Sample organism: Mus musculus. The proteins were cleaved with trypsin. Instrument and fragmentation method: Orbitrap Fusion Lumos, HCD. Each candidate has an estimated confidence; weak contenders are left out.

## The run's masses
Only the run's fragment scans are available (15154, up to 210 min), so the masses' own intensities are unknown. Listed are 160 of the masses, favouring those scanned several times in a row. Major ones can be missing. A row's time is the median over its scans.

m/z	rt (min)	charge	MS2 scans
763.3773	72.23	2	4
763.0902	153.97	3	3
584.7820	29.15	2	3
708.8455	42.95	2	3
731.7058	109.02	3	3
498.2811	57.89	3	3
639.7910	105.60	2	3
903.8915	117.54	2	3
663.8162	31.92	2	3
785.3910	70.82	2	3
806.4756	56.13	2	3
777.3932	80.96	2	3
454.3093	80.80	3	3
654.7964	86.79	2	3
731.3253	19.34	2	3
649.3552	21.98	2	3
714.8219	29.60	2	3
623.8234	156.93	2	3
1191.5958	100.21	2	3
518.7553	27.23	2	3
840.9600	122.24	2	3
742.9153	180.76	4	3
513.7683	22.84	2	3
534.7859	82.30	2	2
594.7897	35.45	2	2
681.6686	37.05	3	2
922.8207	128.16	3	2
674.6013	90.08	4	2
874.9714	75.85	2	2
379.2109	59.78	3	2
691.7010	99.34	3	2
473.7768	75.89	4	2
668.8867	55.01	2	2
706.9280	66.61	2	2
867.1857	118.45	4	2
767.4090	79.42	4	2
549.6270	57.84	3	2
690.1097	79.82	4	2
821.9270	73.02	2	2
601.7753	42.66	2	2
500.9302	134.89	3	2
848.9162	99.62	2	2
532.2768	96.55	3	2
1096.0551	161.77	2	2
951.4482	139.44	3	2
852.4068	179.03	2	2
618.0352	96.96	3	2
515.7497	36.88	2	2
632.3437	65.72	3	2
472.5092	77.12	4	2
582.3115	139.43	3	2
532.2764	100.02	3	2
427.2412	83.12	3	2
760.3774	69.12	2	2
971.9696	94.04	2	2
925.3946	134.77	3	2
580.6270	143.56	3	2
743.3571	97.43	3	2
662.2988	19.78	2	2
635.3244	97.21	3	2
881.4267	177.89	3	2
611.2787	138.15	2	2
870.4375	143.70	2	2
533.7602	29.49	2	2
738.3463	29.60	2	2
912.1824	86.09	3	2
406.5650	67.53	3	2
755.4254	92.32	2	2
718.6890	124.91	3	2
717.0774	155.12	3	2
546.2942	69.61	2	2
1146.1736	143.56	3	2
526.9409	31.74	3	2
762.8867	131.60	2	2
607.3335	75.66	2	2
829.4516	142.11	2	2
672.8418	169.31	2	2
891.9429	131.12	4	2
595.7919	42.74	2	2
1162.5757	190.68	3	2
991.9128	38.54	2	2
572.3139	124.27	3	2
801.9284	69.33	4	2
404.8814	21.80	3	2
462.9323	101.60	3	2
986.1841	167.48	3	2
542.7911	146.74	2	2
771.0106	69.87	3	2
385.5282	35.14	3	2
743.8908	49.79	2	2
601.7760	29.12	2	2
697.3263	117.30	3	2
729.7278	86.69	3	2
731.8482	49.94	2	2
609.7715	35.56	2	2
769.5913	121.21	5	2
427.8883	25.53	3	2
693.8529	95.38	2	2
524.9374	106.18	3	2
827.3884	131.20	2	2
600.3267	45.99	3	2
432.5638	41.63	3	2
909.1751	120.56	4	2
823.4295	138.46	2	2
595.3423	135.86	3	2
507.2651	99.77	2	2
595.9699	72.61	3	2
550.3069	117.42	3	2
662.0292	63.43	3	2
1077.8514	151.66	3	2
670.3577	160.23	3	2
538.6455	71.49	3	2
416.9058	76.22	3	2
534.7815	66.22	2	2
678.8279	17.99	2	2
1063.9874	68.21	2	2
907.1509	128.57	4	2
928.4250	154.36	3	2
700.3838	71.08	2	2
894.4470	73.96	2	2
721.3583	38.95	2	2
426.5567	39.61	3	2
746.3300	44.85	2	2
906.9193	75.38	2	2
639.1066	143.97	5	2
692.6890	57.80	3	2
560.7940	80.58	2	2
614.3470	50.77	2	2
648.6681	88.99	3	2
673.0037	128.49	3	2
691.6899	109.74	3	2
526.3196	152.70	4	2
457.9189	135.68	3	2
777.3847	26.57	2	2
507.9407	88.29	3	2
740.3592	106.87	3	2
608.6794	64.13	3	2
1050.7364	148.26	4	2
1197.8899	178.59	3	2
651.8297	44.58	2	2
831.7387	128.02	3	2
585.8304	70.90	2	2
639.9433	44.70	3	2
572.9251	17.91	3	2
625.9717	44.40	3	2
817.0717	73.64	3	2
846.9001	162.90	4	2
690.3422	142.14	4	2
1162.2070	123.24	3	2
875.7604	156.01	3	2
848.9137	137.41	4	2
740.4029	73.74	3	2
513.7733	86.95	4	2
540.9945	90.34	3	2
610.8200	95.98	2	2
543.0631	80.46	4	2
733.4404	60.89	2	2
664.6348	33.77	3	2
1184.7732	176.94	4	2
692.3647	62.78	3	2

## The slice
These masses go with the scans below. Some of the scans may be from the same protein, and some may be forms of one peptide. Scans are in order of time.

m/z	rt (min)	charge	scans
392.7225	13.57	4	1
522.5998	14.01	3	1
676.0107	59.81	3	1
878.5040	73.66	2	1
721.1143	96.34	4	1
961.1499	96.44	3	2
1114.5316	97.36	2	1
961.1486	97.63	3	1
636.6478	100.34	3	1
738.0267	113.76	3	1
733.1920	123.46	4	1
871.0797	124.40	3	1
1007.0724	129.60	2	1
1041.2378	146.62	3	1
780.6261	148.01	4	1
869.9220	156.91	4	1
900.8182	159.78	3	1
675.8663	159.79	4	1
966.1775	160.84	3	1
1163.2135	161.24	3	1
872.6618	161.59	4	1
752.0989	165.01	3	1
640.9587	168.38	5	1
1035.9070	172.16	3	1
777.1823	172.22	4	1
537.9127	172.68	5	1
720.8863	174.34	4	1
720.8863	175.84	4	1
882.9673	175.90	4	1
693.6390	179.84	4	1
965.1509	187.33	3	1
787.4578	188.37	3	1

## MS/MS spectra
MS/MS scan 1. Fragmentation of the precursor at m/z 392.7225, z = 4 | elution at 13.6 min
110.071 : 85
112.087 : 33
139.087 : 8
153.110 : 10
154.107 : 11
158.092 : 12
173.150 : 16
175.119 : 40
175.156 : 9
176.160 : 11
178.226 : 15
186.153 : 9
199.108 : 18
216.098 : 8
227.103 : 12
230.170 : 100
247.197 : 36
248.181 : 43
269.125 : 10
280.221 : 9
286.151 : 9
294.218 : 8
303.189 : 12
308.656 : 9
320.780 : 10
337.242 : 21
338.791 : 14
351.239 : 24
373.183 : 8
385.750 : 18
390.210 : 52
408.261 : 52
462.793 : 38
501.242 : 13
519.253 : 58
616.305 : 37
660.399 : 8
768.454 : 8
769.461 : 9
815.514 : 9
Peak identities: Imm-H 110.071, Imm-R-NH3 112.087, y1-NH3 158.092, y1 175.119, internal PE-CO 199.108, internal SQ 216.098, internal PE 227.103, intact tag 230.170, y2-NH3 286.151, b1(2+) 294.218, y5(2+) 308.656, b2(2+) 351.239, y3-NH3 373.183, y3 390.210, b3(2+) 408.261, y4-H2O 501.242, y4 519.253, y5 616.305, b3 815.514
Peptide call: (+229.16)-K(+229.16)NNHPESQR [99%]

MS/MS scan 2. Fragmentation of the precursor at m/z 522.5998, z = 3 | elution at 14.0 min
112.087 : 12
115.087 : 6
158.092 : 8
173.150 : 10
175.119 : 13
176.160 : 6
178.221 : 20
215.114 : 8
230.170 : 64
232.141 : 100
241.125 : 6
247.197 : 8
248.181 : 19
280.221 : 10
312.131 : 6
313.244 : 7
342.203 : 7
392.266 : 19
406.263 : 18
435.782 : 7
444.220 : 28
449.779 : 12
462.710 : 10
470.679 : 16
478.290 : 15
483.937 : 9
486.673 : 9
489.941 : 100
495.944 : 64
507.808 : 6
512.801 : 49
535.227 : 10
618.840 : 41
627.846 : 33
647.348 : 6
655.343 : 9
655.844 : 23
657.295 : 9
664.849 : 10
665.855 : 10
Peak identities: Imm-R-NH3 112.087, y1-NH3 158.092, y1 175.119, y2-NH3 215.114, intact tag 230.170, y2 232.141, internal SHS 312.131, b3(2+) 406.263, y4 444.220, b4(2+) 449.779, b5(2+) 478.290, precursor-H3PO4(3+) 489.941, b6-H3PO4(2+) 512.801, b8-H3PO4(2+) 618.840, b9-H3PO4(2+) 647.348, y7-H3PO4 657.295
Peptide call: (+229.16)-K(+229.16)SHSGS(+79.97)PDGR [99%]

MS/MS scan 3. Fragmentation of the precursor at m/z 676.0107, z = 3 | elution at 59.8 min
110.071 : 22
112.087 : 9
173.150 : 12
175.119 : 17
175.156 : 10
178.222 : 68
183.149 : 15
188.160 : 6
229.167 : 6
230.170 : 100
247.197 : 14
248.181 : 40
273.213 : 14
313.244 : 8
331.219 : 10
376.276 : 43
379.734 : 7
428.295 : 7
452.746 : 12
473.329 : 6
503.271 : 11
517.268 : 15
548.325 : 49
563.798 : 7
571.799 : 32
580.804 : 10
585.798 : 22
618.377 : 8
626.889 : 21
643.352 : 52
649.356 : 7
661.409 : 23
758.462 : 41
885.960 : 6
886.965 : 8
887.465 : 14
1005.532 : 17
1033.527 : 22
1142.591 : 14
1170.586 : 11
Peak identities: Imm-H 110.071, Imm-R-NH3 112.087, intact tag 230.170, b1 331.219, y1 376.276, y5(2+) 379.734, b6-H3PO4(2+) 452.746, b7-H3PO4(2+) 517.268, y3 548.325, b8-H3PO4(2+) 585.798, precursor-H3PO4(3+) 643.352, y4 661.409, y5 758.462, b7-H3PO4 1033.527, b8-H3PO4 1170.586
Peptide call: (+229.16)-TRYGS(+79.97)QEHPIGDK(+229.16) [95%]; alternatively (+229.16)-T(+79.97)RYGSQEHPIGDK(+229.16) [5%]

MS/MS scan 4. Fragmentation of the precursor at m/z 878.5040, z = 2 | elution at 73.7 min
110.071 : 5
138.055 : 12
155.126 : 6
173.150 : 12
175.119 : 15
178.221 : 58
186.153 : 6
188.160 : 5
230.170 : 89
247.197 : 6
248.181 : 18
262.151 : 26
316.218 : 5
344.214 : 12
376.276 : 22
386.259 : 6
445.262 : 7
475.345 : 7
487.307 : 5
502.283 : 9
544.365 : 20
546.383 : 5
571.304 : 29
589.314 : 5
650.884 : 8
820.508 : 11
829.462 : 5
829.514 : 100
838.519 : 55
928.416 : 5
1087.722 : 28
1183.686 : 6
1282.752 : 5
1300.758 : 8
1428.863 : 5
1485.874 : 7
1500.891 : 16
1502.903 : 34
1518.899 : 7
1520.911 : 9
Peak identities: intact tag 230.170, a1 316.218, b1 344.214, y1 376.276, b2 445.262, y2 475.345, b3 502.283, y6(2+) 544.365, y3 546.383, b4-H3PO4 571.304, precursor-H3PO4(2+) 829.514, y6 1087.722, b8-H3PO4 1183.686, b9-H3PO4 1282.752
Peptide call: (+229.16)-NTGS(+79.97)PK(+229.16)SAVK(+229.16) [99%]

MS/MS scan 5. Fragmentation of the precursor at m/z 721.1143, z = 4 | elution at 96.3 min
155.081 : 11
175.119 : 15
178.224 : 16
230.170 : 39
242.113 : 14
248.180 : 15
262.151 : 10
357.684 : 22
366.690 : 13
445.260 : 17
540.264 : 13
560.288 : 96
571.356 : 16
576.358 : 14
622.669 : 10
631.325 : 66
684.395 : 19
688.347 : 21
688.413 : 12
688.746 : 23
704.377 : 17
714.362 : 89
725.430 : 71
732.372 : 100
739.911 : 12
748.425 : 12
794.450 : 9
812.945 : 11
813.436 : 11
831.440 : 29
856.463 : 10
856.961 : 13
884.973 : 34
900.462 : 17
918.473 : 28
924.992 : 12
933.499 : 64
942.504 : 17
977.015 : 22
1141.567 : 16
Peak identities: internal PG 155.081, y1 175.119, intact tag 230.170, internal SPG 242.113, y2 262.151, b2 445.260, b3 560.288, y5 571.356, y9-H3PO4(2+) 576.358, b4 631.325, y11-H3PO4(2+) 684.395, a5 704.377, b5-H2O 714.362, y7 725.430, b5 732.372, y12-H3PO4(2+) 748.425, y8-H3PO4 794.450, y13-H3PO4(2+) 812.945, b6-H2O 813.436, b6 831.440, y14-H3PO4(2+) 856.463, y14-H3PO4(2+)+i 856.961, y15-H3PO4(2+) 884.973, b7-H2O 900.462, b7 918.473, y16-H3PO4(2+) 933.499, y17-H3PO4(2+) 977.015, b10-H2O 1141.567
Peptide call: (+229.16)-SQDATVSPGSEQSEK(+229.16)S(+79.97)PGPIVSR [98%]

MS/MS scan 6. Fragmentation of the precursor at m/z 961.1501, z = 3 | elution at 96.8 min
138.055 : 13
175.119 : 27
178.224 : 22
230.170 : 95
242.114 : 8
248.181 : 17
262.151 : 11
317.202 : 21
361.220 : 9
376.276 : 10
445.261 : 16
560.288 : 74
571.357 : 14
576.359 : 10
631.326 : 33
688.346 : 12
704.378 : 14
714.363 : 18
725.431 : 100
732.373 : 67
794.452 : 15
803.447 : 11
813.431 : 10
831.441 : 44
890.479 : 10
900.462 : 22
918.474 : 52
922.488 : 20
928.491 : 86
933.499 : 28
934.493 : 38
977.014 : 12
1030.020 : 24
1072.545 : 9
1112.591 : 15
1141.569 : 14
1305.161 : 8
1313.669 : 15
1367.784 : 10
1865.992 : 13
The same neutral mass as scan 5, at another charge and at about the same time. Recurring here: that scan's b4, b5, b6, b7, y1, y2, y5 and y7.
Peak identities: y1 175.119, intact tag 230.170, internal SPG 242.114, y2 262.151, b1 317.202, y3 361.220, b2 445.261, b3 560.288, y5 571.357, y9-H3PO4(2+) 576.359, b4 631.326, a5 704.378, b5-H2O 714.363, y7 725.431, b5 732.373, y8-H3PO4 794.452, a6 803.447, b6-H2O 813.431, b6 831.441, a7 890.479, b7-H2O 900.462, b7 918.474, precursor-H3PO4(3+) 928.491, y16-H3PO4(2+) 933.499, y17-H3PO4(2+) 977.014, b16-H3PO4(2+) 1030.020, b9 1072.545, y20-H3PO4(2+) 1112.591, b10-H2O 1141.569, y11-H3PO4 1367.784, y16-H3PO4 1865.992
Peptide call: (+229.16)-SQDATVSPGSEQSEK(+229.16)S(+79.97)PGPIVSR [99%]

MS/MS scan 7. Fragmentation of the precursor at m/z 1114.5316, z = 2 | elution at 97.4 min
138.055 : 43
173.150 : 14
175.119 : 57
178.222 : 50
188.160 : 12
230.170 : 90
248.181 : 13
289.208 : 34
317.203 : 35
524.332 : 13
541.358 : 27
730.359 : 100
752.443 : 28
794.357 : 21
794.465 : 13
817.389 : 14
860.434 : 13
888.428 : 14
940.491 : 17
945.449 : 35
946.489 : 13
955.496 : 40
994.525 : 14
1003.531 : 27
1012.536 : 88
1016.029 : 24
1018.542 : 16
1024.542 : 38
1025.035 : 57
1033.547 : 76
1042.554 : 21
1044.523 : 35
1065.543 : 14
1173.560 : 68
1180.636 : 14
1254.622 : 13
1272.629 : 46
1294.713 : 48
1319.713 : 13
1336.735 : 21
Peak identities: y1 175.119, intact tag 230.170, a1 289.208, b1 317.203, y4-NH3 524.332, y4 541.358, b6-CH4SO 730.359, b6 794.357, y7-H3PO4 794.465, b7-CH4SO 817.389, b8-CH4SO 888.428, b9-CH4SO 945.449, b10-CH4SO 1044.523, precursor-H3PO4(2+) 1065.543, b11-CH4SO 1173.560, b12-CH4SO 1272.629, y13-H3PO4 1336.735
Peptide call: (+229.16)-SM(+15.99)GTGDSAGVEVPSS(+79.97)PLRR [75%]; alternatively (+229.16)-SM(+15.99)GTGDSAGVEVPS(+79.97)SPLRR [10%]

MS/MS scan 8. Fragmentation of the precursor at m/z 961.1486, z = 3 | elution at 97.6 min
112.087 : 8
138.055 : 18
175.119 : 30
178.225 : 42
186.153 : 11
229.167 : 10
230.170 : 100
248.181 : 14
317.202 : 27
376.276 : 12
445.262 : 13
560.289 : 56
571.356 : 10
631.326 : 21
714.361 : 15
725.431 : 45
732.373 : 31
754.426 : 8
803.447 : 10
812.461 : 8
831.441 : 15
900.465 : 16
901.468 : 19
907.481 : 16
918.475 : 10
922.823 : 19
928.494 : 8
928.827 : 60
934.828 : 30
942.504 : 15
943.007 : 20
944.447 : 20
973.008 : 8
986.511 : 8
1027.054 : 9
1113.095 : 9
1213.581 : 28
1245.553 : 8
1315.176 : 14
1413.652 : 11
The same neutral mass as scan 5, in a different charge state. A modification may sit on another residue here, which would move the fragments between the two sites. Recurring here: that scan's b2, b3, b4, b5, b6, y1, y5 and y7.
Peak identities: Imm-R-NH3 112.087, y1 175.119, intact tag 230.170, b1 317.202, b2 445.262, b3 560.289, y5 571.356, b4 631.326, b5-H2O 714.361, y7 725.431, b5 732.373, a6 803.447, y8 812.461, b6 831.441, b7-H3PO4 900.465, precursor-H3PO4(3+) 928.494, y16(2+) 942.504, y16(2+)+i 943.007, b15-H3PO4(2+) 986.511
Peptide call: (+229.16)-SQDATVS(+79.97)PGSEQSEK(+229.16)SPGPIVSR [70%]; alternatively (+229.16)-SQDATVSPGSEQS(+79.97)EK(+229.16)SPGPIVSR [15%]; alternatively (+229.16)-SQDATVSPGS(+79.97)EQSEK(+229.16)SPGPIVSR [10%]

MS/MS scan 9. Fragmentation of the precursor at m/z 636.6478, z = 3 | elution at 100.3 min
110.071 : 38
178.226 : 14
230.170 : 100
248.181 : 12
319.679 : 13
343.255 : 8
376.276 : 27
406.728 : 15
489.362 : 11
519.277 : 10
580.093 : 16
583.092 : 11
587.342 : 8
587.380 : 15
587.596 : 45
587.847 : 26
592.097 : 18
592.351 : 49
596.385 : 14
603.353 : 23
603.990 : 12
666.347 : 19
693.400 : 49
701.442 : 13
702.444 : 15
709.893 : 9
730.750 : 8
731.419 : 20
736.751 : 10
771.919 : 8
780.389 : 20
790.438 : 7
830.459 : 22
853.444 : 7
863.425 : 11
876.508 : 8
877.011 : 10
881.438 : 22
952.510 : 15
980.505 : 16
Peak identities: Imm-H 110.071, intact tag 230.170, y1 376.276, y5-H2O(2+) 406.728, b3-H3PO4 519.277, y3 592.351, precursor-H3PO4(3+) 603.990, b4-H3PO4 666.347, y4 693.400, b5-H3PO4 780.389, y5 830.459, b6-H3PO4 881.438, b7-H3PO4 980.505
Peptide call: (+229.16)-YGS(+79.97)FNTVHTSEK(+229.16) [98%]

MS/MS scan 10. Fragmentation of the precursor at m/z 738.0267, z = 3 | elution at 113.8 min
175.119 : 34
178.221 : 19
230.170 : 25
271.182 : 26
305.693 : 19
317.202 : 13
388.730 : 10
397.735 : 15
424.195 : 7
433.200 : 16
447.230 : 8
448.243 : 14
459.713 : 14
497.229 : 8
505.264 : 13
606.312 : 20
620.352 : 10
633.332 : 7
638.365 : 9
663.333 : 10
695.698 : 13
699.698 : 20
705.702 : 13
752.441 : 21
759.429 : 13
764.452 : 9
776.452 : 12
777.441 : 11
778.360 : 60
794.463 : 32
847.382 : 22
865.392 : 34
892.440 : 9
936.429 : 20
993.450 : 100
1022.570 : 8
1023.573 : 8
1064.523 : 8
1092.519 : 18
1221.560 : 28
Peak identities: y1 175.119, intact tag 230.170, y4(2+) 271.182, y5-H3PO4(2+) 305.693, b1 317.202, y7-H3PO4(2+) 397.735, b2 448.243, b3 505.264, b4 606.312, b5 663.333, b6 778.360, y7-H3PO4 794.463, b7-H2O 847.382, b7 865.392, y7 892.440, b8 936.429, b9 993.450, y9-H3PO4 1022.570, y9-H3PO4+i 1023.573, a10 1064.523, b10 1092.519, b11 1221.560
Peptide call: (+229.16)-SMGTGDSAGVEVPSS(+79.97)PLRR [90%]; alternatively (+229.16)-SMGTGDSAGVEVPS(+79.97)SPLRR [10%]

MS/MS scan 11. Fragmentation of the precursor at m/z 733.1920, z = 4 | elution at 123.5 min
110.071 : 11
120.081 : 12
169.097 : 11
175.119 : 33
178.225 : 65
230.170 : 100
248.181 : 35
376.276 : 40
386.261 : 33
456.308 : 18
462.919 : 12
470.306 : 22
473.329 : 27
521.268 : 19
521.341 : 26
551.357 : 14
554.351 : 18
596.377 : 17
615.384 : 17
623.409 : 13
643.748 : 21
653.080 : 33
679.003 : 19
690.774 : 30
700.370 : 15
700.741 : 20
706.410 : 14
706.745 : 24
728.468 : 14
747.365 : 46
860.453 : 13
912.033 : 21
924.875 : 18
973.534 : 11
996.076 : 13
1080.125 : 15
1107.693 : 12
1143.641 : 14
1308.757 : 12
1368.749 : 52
Peak identities: internal PA 169.097, y1 175.119, intact tag 230.170, b3(2+) 386.261, b5(2+) 470.306, y5 521.268, b9(3+) 521.341, b7(2+) 554.351, b11(3+) 596.377, b12(3+) 615.384, internal PK(+229.16)PA 623.409, b13(3+) 653.080, b14(3+) 690.774, b15(3+) 728.468, y7 747.365, y8 860.453, y15(2+) 912.033, y9 973.534, y17(2+) 996.076, y19(2+) 1080.125, b7 1107.693, y11 1143.641, y13 1368.749
Peptide call: (+229.16)-SPK(+229.16)PAPAPK(+229.16)PQGLILPESGTTR [99%]

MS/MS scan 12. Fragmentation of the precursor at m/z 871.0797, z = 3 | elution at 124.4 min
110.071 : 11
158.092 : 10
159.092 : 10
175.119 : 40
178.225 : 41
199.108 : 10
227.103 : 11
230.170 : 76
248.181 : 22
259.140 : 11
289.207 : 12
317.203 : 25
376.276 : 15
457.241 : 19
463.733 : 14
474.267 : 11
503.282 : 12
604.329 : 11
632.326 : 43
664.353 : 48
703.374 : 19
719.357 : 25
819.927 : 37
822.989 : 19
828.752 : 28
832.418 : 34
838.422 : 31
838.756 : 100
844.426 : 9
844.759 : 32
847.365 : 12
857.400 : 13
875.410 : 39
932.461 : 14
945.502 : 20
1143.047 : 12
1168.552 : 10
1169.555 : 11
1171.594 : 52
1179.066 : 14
Peak identities: y1-NH3 158.092, Imm-W 159.092, y1 175.119, internal PT 199.108, internal PE 227.103, intact tag 230.170, y2-NH3 259.140, a1 289.207, b1 317.203, y4-NH3 457.241, y4 474.267, b2 503.282, a3 604.329, b3 632.326, y12(2+) 664.353, y7 703.374, b4 719.357, y15(2+) 819.927, y8 832.418, precursor-H3PO4(3+) 838.422, b6-H3PO4 875.410, y9 945.502, y11 1171.594
Peptide call: (+229.16)-SWESSS(+79.97)PVDRPELEAASPTTR [80%]; alternatively (+229.16)-SWESS(+79.97)SPVDRPELEAASPTTR [15%]

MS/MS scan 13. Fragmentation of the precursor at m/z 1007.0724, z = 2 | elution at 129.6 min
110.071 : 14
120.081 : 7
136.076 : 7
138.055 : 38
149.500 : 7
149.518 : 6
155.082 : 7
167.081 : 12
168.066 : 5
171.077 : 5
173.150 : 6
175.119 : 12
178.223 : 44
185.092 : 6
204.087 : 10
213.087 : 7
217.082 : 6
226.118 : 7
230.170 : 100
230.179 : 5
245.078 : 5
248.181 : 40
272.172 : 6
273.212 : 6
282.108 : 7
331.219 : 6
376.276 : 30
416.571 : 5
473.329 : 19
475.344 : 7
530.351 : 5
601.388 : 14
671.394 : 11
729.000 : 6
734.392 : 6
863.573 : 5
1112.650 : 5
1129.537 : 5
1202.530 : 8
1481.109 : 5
Peak identities: Imm-F 120.081, intact tag 230.170, b1 331.219, y1 376.276, y2 473.329
Peptide call: (+229.16)-TK(+229.16)K(+229.16)FT(+79.97)S(+79.97)PK(+229.16) [35%]; alternatively (+229.16)-T(+79.97)K(+229.16)K(+229.16)FTS(+79.97)PK(+229.16) [10%]

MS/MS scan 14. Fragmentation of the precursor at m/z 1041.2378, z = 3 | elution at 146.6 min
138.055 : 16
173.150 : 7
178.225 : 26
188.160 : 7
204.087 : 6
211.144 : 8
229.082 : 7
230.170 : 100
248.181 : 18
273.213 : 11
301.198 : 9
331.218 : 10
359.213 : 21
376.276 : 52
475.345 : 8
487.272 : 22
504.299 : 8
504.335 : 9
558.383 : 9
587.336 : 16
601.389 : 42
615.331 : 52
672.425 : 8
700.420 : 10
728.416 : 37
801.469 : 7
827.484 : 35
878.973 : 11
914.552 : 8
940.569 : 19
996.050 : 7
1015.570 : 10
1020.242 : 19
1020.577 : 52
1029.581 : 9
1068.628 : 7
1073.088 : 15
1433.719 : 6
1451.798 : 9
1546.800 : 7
Peak identities: intact tag 230.170, a1 331.218, b1 359.213, y1 376.276, y2 475.345, b2 487.272, y3-CH4SO 558.383, a3 587.336, b3 615.331, y4-CH4SO 672.425, a4 700.420, b4 728.416, y5-CH4SO 801.469, b5 827.484, y6-CH4SO 914.552, b6 940.569, y7-CH4SO 1029.581, b7 1068.628, b12-H2O 1451.798
Peptide call: (+229.16)-EQQIVIQSSGGLSK(+229.16)DDIENM(+15.99)VK(+229.16) [90%]

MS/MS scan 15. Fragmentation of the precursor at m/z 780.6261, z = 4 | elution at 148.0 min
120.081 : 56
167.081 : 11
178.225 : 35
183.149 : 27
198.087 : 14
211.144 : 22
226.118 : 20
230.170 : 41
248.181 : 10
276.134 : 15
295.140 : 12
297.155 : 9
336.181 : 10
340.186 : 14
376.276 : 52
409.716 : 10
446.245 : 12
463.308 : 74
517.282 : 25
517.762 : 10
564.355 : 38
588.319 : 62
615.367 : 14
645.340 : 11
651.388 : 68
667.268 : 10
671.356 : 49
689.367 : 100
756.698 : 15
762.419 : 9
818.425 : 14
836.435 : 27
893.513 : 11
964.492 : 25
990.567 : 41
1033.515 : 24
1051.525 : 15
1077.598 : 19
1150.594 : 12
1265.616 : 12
Peak identities: Imm-F 120.081, internal PL-CO 183.149, internal PL 211.144, internal PQ 226.118, intact tag 230.170, internal FQ 276.134, internal PQA 297.155, internal PLE 340.186, y1 376.276, b2 446.245, y2 463.308, b3 517.282, y3 564.355, b4 588.319, y4 651.388, b5-H2O 671.356, b5 689.367, y5-H2O 762.419, b6-H2O 818.425, b6 836.435, y6 893.513, b7 964.492, y7 990.567, b8-H2O 1033.515, b8 1051.525, y8 1077.598, b9 1150.594, b10 1265.616
Peptide call: (+229.16)-DTAATFQSVDGS(+79.97)PQAEQSPLESTSK(+229.16) [90%]; alternatively (+229.16)-DTAATFQSVDGSPQAEQS(+79.97)PLESTSK(+229.16) [5%]

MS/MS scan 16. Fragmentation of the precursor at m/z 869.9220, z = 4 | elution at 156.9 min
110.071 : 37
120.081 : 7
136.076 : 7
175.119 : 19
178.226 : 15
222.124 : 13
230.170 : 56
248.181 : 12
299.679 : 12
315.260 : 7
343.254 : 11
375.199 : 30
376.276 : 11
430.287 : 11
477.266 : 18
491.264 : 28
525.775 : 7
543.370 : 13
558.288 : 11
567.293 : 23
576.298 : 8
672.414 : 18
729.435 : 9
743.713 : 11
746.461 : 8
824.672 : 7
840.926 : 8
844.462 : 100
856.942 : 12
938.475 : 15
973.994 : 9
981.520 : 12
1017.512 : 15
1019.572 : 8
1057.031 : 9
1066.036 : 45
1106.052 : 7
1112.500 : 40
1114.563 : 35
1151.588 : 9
Peak identities: Imm-H 110.071, Imm-F 120.081, Imm-Y 136.076, y1 175.119, intact tag 230.170, a1 315.260, b1 343.254, y3 375.199, b2 430.287, b7(2+) 491.264, b8-H3PO4(2+) 525.775, b3 543.370, b9-H3PO4(2+) 576.298, b4 672.414, b5 729.435, b6 844.462, y13(2+) 856.942, y14(2+) 938.475, y15(2+) 973.994, b7 981.520, y16(2+) 1017.512, y17-H2O(2+) 1057.031, y17(2+) 1066.036, y18-NH3(2+) 1106.052, y9 1112.500, y18(2+) 1114.563, b9-H3PO4 1151.588
Peptide call: (+229.16)-LSLEGDHS(+79.97)TPPSAYGSVK(+229.16)PYTNFDAER [60%]; alternatively (+229.16)-LSLEGDHST(+79.97)PPSAYGSVK(+229.16)PYTNFDAER [40%]

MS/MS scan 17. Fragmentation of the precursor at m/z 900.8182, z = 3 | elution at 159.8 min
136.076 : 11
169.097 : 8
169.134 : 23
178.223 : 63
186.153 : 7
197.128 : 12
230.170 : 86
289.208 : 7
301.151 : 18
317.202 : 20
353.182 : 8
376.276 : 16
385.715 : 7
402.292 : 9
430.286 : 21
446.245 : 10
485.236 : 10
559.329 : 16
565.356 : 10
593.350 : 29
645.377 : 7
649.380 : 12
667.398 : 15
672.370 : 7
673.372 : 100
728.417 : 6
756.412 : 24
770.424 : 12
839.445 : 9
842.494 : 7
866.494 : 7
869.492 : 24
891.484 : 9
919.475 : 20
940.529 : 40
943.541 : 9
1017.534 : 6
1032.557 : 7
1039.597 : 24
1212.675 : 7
Peak identities: Imm-Y 136.076, intact tag 230.170, a1 289.208, b1 317.202, y1 376.276, a2 402.292, b2 430.286, internal IQQD 485.236, a3 565.356, b3 593.350, y7(2+) 649.380, y3 667.398, a4 728.417, b4 756.412, y5 839.445, a5 891.484, b5 919.475, b13(2+) 1017.534, b6 1032.557
Peptide call: (+229.16)-SLYYYIQQDTK(+229.16)GDYQK(+229.16) [99%]

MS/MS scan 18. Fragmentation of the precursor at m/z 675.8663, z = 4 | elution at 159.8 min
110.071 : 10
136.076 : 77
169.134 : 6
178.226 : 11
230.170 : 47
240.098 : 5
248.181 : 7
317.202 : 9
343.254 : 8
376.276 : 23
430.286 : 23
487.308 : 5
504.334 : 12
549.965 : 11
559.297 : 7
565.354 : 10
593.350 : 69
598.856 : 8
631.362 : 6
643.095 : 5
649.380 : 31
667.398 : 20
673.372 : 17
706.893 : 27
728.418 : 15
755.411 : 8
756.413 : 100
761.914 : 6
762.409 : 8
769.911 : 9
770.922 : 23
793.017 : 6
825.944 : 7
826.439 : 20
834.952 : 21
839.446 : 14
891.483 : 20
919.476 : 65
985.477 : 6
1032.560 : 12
Same neutral mass as scan 17, in a different charge state and at about the same time. Recurring here: that scan's b3, b4, b5, b6, y1, y3, y5 and y7(2+).
Peak identities: Imm-Y 136.076, intact tag 230.170, b1 317.202, y1 376.276, b2 430.286, y2-NH3 487.308, y2 504.334, a3 565.354, b3 593.350, y6(2+) 598.856, internal DTK(+229.16)G 631.362, y7(2+) 649.380, y3 667.398, y8(2+) 706.893, a4 728.418, b4 756.413, y9-H2O(2+) 761.914, y9-NH3(2+) 762.409, y9(2+) 770.922, y10-H2O(2+) 825.944, y10-NH3(2+) 826.439, y10(2+) 834.952, y5 839.446, a5 891.483, b5 919.476, b6 1032.560
Peptide call: (+229.16)-SLYYYIQQDTK(+229.16)GDYQK(+229.16) [99%]

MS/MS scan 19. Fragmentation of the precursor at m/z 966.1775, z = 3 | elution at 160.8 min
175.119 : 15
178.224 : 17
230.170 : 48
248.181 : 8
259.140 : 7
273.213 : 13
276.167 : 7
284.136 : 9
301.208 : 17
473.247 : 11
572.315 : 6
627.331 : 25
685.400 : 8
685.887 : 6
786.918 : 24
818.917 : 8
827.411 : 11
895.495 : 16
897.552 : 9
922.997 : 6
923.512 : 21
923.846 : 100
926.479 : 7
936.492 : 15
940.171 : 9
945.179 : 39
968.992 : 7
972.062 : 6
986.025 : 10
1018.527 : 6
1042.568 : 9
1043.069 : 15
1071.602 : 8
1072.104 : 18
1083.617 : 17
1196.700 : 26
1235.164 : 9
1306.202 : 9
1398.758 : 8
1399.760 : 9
Peak identities: y1 175.119, intact tag 230.170, y2-NH3 259.140, a1 273.213, y2 276.167, b1 301.208, y5-CH4SO 473.247, y6-CH4SO 572.315, b4-CH4SO 627.331, y7-CH4SO 685.400, b11(2+) 818.917, b6-CH4SO 827.411, y9-CH4SO 897.552, b7-CH4SO 926.479, y11-CH4SO 1083.617, y12-CH4SO 1196.700, y14-CH4SO 1398.758, y14-CH4SO+i 1399.760
Peptide call: (+229.16)-AM(+15.99)QDAEVSK(+229.16)SDIGEVILVGGM(+15.99)TR [60%]

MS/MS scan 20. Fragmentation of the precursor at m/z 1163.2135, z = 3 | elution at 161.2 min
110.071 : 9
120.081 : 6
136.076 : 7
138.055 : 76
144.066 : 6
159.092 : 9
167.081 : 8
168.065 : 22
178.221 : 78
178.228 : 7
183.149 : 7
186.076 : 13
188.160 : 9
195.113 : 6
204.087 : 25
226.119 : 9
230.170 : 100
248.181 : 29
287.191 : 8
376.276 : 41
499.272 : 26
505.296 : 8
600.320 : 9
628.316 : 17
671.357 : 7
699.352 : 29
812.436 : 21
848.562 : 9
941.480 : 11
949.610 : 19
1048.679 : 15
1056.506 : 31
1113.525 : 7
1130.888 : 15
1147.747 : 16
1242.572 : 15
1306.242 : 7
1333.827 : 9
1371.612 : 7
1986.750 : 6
Peak identities: Imm-W 159.092, intact tag 230.170, b1 287.191, y1 376.276, b3 499.272, a4 600.320, b4 628.316, a5 671.357, b5 699.352, b6 812.436, y3 848.562, b7 941.480, y4 949.610, y5 1048.679, b8 1056.506, b9 1113.525, y6 1147.747, b10 1242.572, y7 1333.827, b11 1371.612
Peptide call: (+229.16)-GPDEAIEDGEEGS(+79.97)EDDAEWVVTK(+229.16)DK(+229.16) [99%]

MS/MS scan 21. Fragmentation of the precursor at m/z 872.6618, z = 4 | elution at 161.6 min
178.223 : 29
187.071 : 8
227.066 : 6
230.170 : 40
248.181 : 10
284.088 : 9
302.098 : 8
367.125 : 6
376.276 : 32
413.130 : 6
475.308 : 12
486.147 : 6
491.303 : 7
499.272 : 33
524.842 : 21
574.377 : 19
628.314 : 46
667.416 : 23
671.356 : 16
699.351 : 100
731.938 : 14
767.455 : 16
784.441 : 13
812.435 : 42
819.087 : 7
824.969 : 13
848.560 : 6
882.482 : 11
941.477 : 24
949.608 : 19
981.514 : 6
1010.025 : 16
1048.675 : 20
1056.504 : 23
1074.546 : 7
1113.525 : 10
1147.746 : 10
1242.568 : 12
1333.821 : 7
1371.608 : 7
Same neutral mass as scan 20, in a different charge state and at about the same time. Recurring here: that scan's b10, b11, y1, y3, y4, y5, y6 and y7.
Peak identities: internal GE 187.071, intact tag 230.170, internal EDG-H2O 284.088, internal EDG 302.098, y1 376.276, y4(2+) 475.308, y2 491.303, b3 499.272, y5(2+) 524.842, y6(2+) 574.377, b4 628.314, y7(2+) 667.416, a5 671.356, b5 699.351, y8(2+) 731.938, y9(2+) 767.455, a6 784.441, b6 812.435, y10(2+) 824.969, y3 848.560, y11(2+) 882.482, b7 941.477, y4 949.608, y13-H3PO4(2+) 981.514, y14-H3PO4(2+) 1010.025, y5 1048.675, b8 1056.504, y15-H3PO4(2+) 1074.546, b9 1113.525, y6 1147.746, b10 1242.568, y7 1333.821, b11 1371.608
Peptide call: (+229.16)-GPDEAIEDGEEGS(+79.97)EDDAEWVVTK(+229.16)DK(+229.16) [99%]

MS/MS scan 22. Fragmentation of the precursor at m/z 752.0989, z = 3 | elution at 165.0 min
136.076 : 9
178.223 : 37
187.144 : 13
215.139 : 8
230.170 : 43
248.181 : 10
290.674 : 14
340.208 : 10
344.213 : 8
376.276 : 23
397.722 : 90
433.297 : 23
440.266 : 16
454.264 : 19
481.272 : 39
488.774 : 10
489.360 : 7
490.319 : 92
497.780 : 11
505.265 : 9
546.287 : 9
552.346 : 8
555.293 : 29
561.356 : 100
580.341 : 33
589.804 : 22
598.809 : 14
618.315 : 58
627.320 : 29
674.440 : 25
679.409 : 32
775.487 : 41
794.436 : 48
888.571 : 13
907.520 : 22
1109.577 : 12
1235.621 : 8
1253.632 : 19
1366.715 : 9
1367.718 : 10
Peak identities: internal IT-CO 187.144, internal IT 215.139, intact tag 230.170, b3(2+) 290.674, b4(2+) 340.208, b1 344.213, y1 376.276, b5(2+) 397.722, y2 433.297, b6(2+) 454.264, b2 481.272, b7-H2O(2+) 488.774, y3 490.319, b7(2+) 497.780, b8-H2O(2+) 546.287, a3 552.346, b8(2+) 555.293, y4 561.356, b3 580.341, b9-H2O(2+) 589.804, b9(2+) 598.809, b10-H2O(2+) 618.315, b10(2+) 627.320, y5 674.440, b4 679.409, y6 775.487, b5 794.436, y7 888.571, b6 907.520, b8 1109.577, b10-H2O 1235.621, b10 1253.632, b11 1366.715, b11+i 1367.718
Peptide call: (+229.16)-NHVVDISDSGLITIAGGK(+229.16) [99%]

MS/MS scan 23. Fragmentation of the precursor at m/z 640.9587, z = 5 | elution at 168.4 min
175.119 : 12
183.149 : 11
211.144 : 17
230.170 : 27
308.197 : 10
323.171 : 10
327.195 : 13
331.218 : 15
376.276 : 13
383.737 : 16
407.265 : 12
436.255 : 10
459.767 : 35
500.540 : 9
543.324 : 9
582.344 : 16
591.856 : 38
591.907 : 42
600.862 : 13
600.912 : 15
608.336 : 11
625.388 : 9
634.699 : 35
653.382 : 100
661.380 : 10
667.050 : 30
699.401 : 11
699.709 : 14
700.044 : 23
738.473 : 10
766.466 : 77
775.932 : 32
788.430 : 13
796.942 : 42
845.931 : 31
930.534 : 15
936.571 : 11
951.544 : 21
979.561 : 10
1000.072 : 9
Peak identities: y1 175.119, internal PL-CO 183.149, internal PL 211.144, intact tag 230.170, internal PPL 308.197, internal PPGA 323.171, b1 331.218, internal PPLV 407.265, internal PPGAL 436.255, y9(2+) 459.767, b4 582.344, a5 625.388, b5 653.382, y20(3+) 699.709, y20(3+)+i 700.044, a6 738.473, b6 766.466, y16-H3PO4(2+) 796.942, y16(2+) 845.931, b8 936.571, y19-H3PO4(2+) 951.544, y20-H3PO4(2+) 1000.072
Peptide call: (+229.16)-TPPGALLGAPPPLVPAPRPSS(+79.97)PPRAPGPAR [75%]; alternatively (+229.16)-TPPGALLGAPPPLVPAPRPS(+79.97)SPPRAPGPAR [15%]

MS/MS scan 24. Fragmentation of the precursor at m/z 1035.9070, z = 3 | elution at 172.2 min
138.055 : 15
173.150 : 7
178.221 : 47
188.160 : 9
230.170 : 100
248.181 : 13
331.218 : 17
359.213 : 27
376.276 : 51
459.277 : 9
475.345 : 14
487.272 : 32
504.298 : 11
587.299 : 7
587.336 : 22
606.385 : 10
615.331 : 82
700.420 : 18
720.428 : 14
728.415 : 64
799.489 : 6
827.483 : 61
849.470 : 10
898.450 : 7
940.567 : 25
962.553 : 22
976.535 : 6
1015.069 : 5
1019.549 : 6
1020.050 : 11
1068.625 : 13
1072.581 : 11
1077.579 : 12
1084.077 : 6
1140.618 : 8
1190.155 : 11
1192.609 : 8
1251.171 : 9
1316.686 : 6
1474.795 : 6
Relative to scan 14, the neutral mass is about 15.99 Da lighter. Recurring here: that scan's b2, b3, b4, b5, b6, b7, y1 and y2.
Peak identities: intact tag 230.170, a1 331.218, b1 359.213, y1 376.276, a2 459.277, y2 475.345, b2 487.272, a3 587.336, y3 606.385, b3 615.331, a4 700.420, y4 720.428, b4 728.415, a5 799.489, b5 827.483, y5 849.470, b6 940.567, y6 962.553, b15(2+) 1015.069, y15(2+) 1019.549, y15(2+)+i 1020.050, b7 1068.625, b16(2+) 1072.581, y7 1077.579, y8 1192.609
Peptide call: (+229.16)-EQQIVIQSSGGLSK(+229.16)DDIENMVK(+229.16) [99%]

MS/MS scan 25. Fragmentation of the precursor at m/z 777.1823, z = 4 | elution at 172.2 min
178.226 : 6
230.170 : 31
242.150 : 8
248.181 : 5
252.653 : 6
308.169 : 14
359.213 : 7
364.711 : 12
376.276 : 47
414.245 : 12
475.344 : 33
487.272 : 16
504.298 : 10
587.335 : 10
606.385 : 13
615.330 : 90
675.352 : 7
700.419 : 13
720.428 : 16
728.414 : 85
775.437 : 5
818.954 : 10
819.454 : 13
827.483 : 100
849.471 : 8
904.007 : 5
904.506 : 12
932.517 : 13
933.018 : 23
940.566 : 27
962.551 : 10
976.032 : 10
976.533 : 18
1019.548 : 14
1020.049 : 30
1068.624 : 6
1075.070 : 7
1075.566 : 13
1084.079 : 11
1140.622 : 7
The same neutral mass as scan 24, in a different charge state and at about the same time. Recurring here: that scan's b7, y1, y2, y3, y4, y5, y6 and y15(2+).
Peak identities: intact tag 230.170, internal QI 242.150, b1 359.213, y1 376.276, y2 475.344, b2 487.272, a3 587.335, y3 606.385, b3 615.330, internal SK(+229.16)DD 675.352, a4 700.419, y4 720.428, b4 728.414, y9(2+) 775.437, y10(2+) 818.954, y10(2+)+i 819.454, b5 827.483, y5 849.471, y12(2+) 904.007, y13(2+) 932.517, y13(2+)+i 933.018, b6 940.566, y6 962.551, y14(2+) 976.032, y14(2+)+i 976.533, y15(2+) 1019.548, y15(2+)+i 1020.049, b7 1068.624, y16-NH3(2+) 1075.070, y16-NH3(2+)+i 1075.566
Peptide call: (+229.16)-EQQIVIQSSGGLSK(+229.16)DDIENMVK(+229.16) [99%]

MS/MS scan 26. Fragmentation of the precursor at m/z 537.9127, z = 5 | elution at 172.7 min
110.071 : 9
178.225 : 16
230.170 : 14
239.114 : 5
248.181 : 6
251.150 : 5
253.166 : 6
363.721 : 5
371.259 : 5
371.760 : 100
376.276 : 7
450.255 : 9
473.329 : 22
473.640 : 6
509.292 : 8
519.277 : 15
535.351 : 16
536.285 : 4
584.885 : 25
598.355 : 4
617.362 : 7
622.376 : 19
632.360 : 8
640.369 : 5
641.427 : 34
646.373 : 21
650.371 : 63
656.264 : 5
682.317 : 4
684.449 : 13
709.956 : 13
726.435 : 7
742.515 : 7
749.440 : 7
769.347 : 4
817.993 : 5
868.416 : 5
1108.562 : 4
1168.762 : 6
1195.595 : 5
Peak identities: Imm-H 110.071, intact tag 230.170, internal TH 239.114, internal HL 251.150, y4(2+) 371.760, y1 376.276, b2 450.255, y2 473.329, y10(3+) 473.640, a3 509.292, b3-H2O 519.277, y7(2+) 535.351, y8(2+) 584.885, y14(3+) 598.355, y15(3+) 617.362, a4 622.376, b4-H2O 632.360, y9(2+) 641.427, y16(3+) 646.373, b4 650.371, y10(2+) 709.956, y4 742.515, b5 749.440, y12(2+) 817.993, y8 1168.762
Peptide call: (+229.16)-GYSLVSGGTDTHLVLVDLRPK(+229.16) [99%]

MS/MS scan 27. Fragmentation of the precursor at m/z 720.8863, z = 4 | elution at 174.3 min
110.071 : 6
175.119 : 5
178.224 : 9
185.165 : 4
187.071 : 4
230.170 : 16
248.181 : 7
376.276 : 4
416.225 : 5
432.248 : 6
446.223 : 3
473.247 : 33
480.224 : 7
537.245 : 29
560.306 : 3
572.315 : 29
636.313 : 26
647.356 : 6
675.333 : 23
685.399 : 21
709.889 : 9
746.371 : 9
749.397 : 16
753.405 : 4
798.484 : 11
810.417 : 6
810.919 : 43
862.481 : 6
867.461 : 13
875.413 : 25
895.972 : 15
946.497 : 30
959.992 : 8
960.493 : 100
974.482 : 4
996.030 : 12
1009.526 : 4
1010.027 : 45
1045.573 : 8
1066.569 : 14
Peak identities: y1 175.119, internal DA 187.071, intact tag 230.170, y4-CH4SO 416.225, b2 432.248, y5-CH4SO 473.247, y4 480.224, y5 537.245, b3 560.306, y6-CH4SO 572.315, y6 636.313, internal SK(+229.16)SD 647.356, b4 675.333, y7-CH4SO 685.399, b9(2+) 709.889, b5 746.371, y7 749.397, b10(2+) 753.405, y8-CH4SO 798.484, b11(2+) 810.919, y8 862.481, b12(2+) 867.461, b6 875.413, b13(2+) 895.972, b14(2+) 960.493, b7 974.482, b15(2+) 1010.027, b16(2+) 1066.569
Peptide call: (+229.16)-AMQDAEVSK(+229.16)SDIGEVILVGGM(+15.99)TR [99%]

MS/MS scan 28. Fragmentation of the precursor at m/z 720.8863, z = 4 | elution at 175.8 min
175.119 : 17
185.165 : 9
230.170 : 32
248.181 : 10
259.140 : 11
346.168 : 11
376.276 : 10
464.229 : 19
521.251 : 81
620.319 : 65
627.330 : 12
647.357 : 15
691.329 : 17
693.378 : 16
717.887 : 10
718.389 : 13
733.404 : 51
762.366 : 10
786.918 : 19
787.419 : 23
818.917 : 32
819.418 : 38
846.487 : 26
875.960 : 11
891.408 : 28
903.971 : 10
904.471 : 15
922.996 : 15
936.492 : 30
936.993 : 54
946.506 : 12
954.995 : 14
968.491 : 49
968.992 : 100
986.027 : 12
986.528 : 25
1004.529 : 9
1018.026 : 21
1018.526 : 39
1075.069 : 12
Peak identities: y1 175.119, intact tag 230.170, y2-NH3 259.140, y4 464.229, y5 521.251, y6 620.319, b4-CH4SO 627.330, internal SK(+229.16)SD 647.357, b4 691.329, b9(2+) 717.887, b9(2+)+i 718.389, y7 733.404, b5 762.366, b11(2+) 818.917, b11(2+)+i 819.418, y8 846.487, b6 891.408, b13(2+) 903.971, b13(2+)+i 904.471, b14(2+) 968.491, b14(2+)+i 968.992, b15(2+) 1018.026, b15(2+)+i 1018.526
Peptide call: (+229.16)-AM(+15.99)QDAEVSK(+229.16)SDIGEVILVGGMTR [99%]

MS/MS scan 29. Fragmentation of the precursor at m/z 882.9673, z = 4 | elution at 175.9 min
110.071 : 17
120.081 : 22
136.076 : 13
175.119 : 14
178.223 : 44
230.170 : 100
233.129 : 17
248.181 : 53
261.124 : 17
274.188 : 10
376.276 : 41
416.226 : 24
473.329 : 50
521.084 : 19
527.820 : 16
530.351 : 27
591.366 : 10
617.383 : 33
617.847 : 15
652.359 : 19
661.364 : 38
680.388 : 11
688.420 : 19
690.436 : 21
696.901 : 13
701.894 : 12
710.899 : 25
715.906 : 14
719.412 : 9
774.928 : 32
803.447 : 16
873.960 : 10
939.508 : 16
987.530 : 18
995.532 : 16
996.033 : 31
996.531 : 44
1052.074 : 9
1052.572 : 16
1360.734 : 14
Peak identities: Imm-Y 136.076, intact tag 230.170, internal PY-CO 233.129, internal PY 261.124, y1 376.276, y2 473.329, y3 530.351, y4 617.383, b7(2+) 617.847, b8-H2O(2+) 652.359, b8(2+) 661.364, y5 688.420, b9-H2O(2+) 701.894, b9(2+) 710.899, b10(2+) 774.928, y6 803.447, b12-H2O(2+) 873.960, b13(2+) 939.508, b14-H2O(2+) 987.530, b14(2+) 996.531, y11-CH4SO 1360.734
Peptide call: (+229.16)-AK(+229.16)C(+57.02)ELSSSVQTDINLPYLTM(+15.99)DASGPK(+229.16) [90%]

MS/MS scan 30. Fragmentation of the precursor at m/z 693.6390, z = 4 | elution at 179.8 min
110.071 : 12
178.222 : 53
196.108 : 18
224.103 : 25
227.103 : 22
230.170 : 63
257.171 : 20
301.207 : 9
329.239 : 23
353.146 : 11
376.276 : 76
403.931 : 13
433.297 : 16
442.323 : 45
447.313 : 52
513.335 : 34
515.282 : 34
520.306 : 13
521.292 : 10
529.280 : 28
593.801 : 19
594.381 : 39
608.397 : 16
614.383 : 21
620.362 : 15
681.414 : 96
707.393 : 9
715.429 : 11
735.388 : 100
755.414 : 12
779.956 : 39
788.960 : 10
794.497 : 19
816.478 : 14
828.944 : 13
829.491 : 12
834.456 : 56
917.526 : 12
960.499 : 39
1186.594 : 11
Peak identities: Imm-H 110.071, intact tag 230.170, y2(2+) 257.171, b1 329.239, y1 376.276, b2 442.323, y2 513.335, b4-H3PO4 608.397, y3 614.383, internal K(+229.16)YAD 707.393, y4 715.429, b10-H3PO4(2+) 779.956, y5 816.478, b10(2+) 828.944, b11-H3PO4(2+) 829.491, y6 917.526
Peptide call: (+229.16)-VIPS(+79.97)PFK(+229.16)YADVVTTTTHK(+229.16) [99%]

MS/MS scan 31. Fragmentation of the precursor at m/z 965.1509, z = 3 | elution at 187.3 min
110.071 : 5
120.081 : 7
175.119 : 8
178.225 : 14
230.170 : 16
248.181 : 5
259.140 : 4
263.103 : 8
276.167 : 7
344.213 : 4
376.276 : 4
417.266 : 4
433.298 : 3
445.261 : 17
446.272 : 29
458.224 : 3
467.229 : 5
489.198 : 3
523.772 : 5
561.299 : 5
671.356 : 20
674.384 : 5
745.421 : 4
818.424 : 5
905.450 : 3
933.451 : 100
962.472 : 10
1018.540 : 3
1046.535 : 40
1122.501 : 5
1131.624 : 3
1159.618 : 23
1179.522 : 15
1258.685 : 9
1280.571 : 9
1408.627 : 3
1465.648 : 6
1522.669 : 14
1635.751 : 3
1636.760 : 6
Peak identities: Imm-F 120.081, y1 175.119, intact tag 230.170, y2-NH3 259.140, internal FD 263.103, y2 276.167, b1 344.213, a2 417.266, b2 445.261, y4 446.272, internal PEFD 489.198, y5 561.299, b4 671.356, y6 674.384, y7 745.421, b5 818.424, y8 905.450, b6 933.451, y9 962.472, a7 1018.540, b7 1046.535, y10 1122.501, a8 1131.624, b8 1159.618, y11 1179.522, b9 1258.685, y12 1280.571, y14 1408.627, y15 1465.648, y16 1522.669, y17 1635.751, y17+i 1636.760
Peptide call: (+229.16)-NTPEFDILVIGGGATGC(+57.02)GC(+57.02)ALDAVTR [99%]

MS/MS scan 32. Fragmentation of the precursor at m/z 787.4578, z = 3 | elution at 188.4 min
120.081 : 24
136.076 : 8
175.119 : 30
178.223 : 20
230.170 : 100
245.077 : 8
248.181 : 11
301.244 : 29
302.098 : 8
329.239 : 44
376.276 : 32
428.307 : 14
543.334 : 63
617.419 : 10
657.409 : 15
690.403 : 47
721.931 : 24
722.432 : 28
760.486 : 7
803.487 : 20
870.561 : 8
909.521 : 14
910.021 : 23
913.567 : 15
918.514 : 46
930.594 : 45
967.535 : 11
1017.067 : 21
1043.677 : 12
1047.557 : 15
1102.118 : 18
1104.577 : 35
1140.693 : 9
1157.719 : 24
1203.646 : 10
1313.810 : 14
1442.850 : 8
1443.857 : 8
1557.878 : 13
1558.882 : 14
Peak identities: Imm-F 120.081, y1 175.119, intact tag 230.170, internal DE 245.077, a1 301.244, internal DEG 302.098, b1 329.239, b2 428.307, b3 543.334, y10(2+) 657.409, b4 690.403, y11(2+) 721.931, y11(2+)+i 722.432, y4 760.486, b5 803.487, y14(2+) 909.521, y14(2+)+i 910.021, y6-NH3 913.567, b6 918.514, y6 930.594, y7 1043.677, b7 1047.557, b8 1104.577, y8-NH3 1140.693, y8 1157.719, b9 1203.646, y10 1313.810, y11 1442.850, y11+i 1443.857, y12 1557.878, y12+i 1558.882
Peptide call: (+229.16)-VVDFIDEGVNIGLEVK(+229.16)R [99%]

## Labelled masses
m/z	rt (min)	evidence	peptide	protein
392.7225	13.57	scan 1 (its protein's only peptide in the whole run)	(+229.16)-K(+229.16)NNHPESQR	Cd109 (rests on one peptide)
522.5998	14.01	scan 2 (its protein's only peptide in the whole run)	(+229.16)-K(+229.16)SHSGS(+79.97)PDGR	Rbmx2 (rests on one peptide)
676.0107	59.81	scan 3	(+229.16)-TRYGS(+79.97)QEHPIGDK(+229.16) (site uncertain)	Rasa3
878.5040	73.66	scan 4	(+229.16)-NTGS(+79.97)PK(+229.16)SAVK(+229.16)	Mta3
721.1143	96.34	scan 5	(+229.16)-SQDATVSPGSEQSEK(+229.16)S(+79.97)PGPIVSR	Zc3hc1
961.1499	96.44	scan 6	(+229.16)-SQDATVSPGSEQSEK(+229.16)S(+79.97)PGPIVSR	Zc3hc1
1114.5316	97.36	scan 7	(+229.16)-SM(+15.99)GTGDSAGVEVPSS(+79.97)PLRR (site uncertain)	Zc3hc1
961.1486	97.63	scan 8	(+229.16)-SQDATVS(+79.97)PGSEQSEK(+229.16)SPGPIVSR (site uncertain)	Zc3hc1
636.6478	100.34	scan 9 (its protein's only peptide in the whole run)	(+229.16)-YGS(+79.97)FNTVHTSEK(+229.16)	E2f7 (rests on one peptide)
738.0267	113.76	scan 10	(+229.16)-SMGTGDSAGVEVPSS(+79.97)PLRR (site uncertain)	Zc3hc1
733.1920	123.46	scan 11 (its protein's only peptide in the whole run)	(+229.16)-SPK(+229.16)PAPAPK(+229.16)PQGLILPESGTTR	Dok1 (rests on one peptide)
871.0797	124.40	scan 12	(+229.16)-SWESSS(+79.97)PVDRPELEAASPTTR (site uncertain)	Zc3hc1
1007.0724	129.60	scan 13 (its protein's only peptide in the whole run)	(+229.16)-TK(+229.16)K(+229.16)FT(+79.97)S(+79.97)PK(+229.16) (only a guess)	A1(XI) collagen (Q9EQV0), if the peptide is right (rests on one peptide)
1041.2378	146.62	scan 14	(+229.16)-EQQIVIQSSGGLSK(+229.16)DDIENM(+15.99)VK(+229.16)	Hspa9
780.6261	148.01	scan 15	(+229.16)-DTAATFQSVDGS(+79.97)PQAEQSPLESTSK(+229.16) (site uncertain)	Zc3hc1
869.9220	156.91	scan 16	(+229.16)-LSLEGDHS(+79.97)TPPSAYGSVK(+229.16)PYTNFDAER (site uncertain)	Anxa2
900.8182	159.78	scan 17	(+229.16)-SLYYYIQQDTK(+229.16)GDYQK(+229.16)	Anxa2
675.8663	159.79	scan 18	(+229.16)-SLYYYIQQDTK(+229.16)GDYQK(+229.16)	Anxa2
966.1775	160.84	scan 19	(+229.16)-AM(+15.99)QDAEVSK(+229.16)SDIGEVILVGGM(+15.99)TR (uncertain)	Hspa9, if the peptide is right
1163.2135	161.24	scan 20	(+229.16)-GPDEAIEDGEEGS(+79.97)EDDAEWVVTK(+229.16)DK(+229.16)	Ehd2
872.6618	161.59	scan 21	(+229.16)-GPDEAIEDGEEGS(+79.97)EDDAEWVVTK(+229.16)DK(+229.16)	Ehd2
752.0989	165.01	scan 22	(+229.16)-NHVVDISDSGLITIAGGK(+229.16)	Gpd2
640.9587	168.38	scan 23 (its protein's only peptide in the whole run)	(+229.16)-TPPGALLGAPPPLVPAPRPSS(+79.97)PPRAPGPAR (site uncertain)	Fbrs (rests on one peptide)
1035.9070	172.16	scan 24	(+229.16)-EQQIVIQSSGGLSK(+229.16)DDIENMVK(+229.16)	Hspa9
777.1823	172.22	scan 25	(+229.16)-EQQIVIQSSGGLSK(+229.16)DDIENMVK(+229.16)	Hspa9
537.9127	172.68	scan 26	(+229.16)-GYSLVSGGTDTHLVLVDLRPK(+229.16)	Shmt2
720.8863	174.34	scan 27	(+229.16)-AMQDAEVSK(+229.16)SDIGEVILVGGM(+15.99)TR	Hspa9
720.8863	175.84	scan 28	(+229.16)-AM(+15.99)QDAEVSK(+229.16)SDIGEVILVGGMTR	Hspa9
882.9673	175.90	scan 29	(+229.16)-AK(+229.16)C(+57.02)ELSSSVQTDINLPYLTM(+15.99)DASGPK(+229.16)	Hspa9
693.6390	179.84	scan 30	(+229.16)-VIPS(+79.97)PFK(+229.16)YADVVTTTTHK(+229.16)	Shmt2
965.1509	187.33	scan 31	(+229.16)-NTPEFDILVIGGGATGC(+57.02)GC(+57.02)ALDAVTR	Gpd2
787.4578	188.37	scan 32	(+229.16)-VVDFIDEGVNIGLEVK(+229.16)R	Shmt2

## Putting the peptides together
- Scans 5, 6, 7, 8, 10, 12 and 15: 4 peptides of Zinc finger C3HC-type protein 1 (Zc3hc1, Q80YV2). These scans cover residues 51-75, 328-350, 353-373 and 380-398 of its 501 residues.
- Scans 14, 24, 25, 27, 28 and 29: 3 peptides of Stress-70 protein, mitochondrial (Hspa9, P38647). These scans cover residues 315-340, 369-391 and 542-563 of its 679 residues. Scan 19 may belong here too.
- Scans 16, 17 and 18: 2 peptides of Annexin A2 (Anxa2, P07356). These scans cover residues 11-37 and 314-329 of its 339 residues.
- Scans 22 and 31: 2 peptides of Glycerol-3-phosphate dehydrogenase, mitochondrial (Gpd2, Q64521). These scans cover residues 66-91 and 419-436 of its 727 residues.
- Scans 26, 30 and 32: 3 peptides of Serine hydroxymethyltransferase, mitochondrial (Shmt2, Q9CZN7). These scans cover residues 263-280, 369-389 and 444-460 of its 504 residues.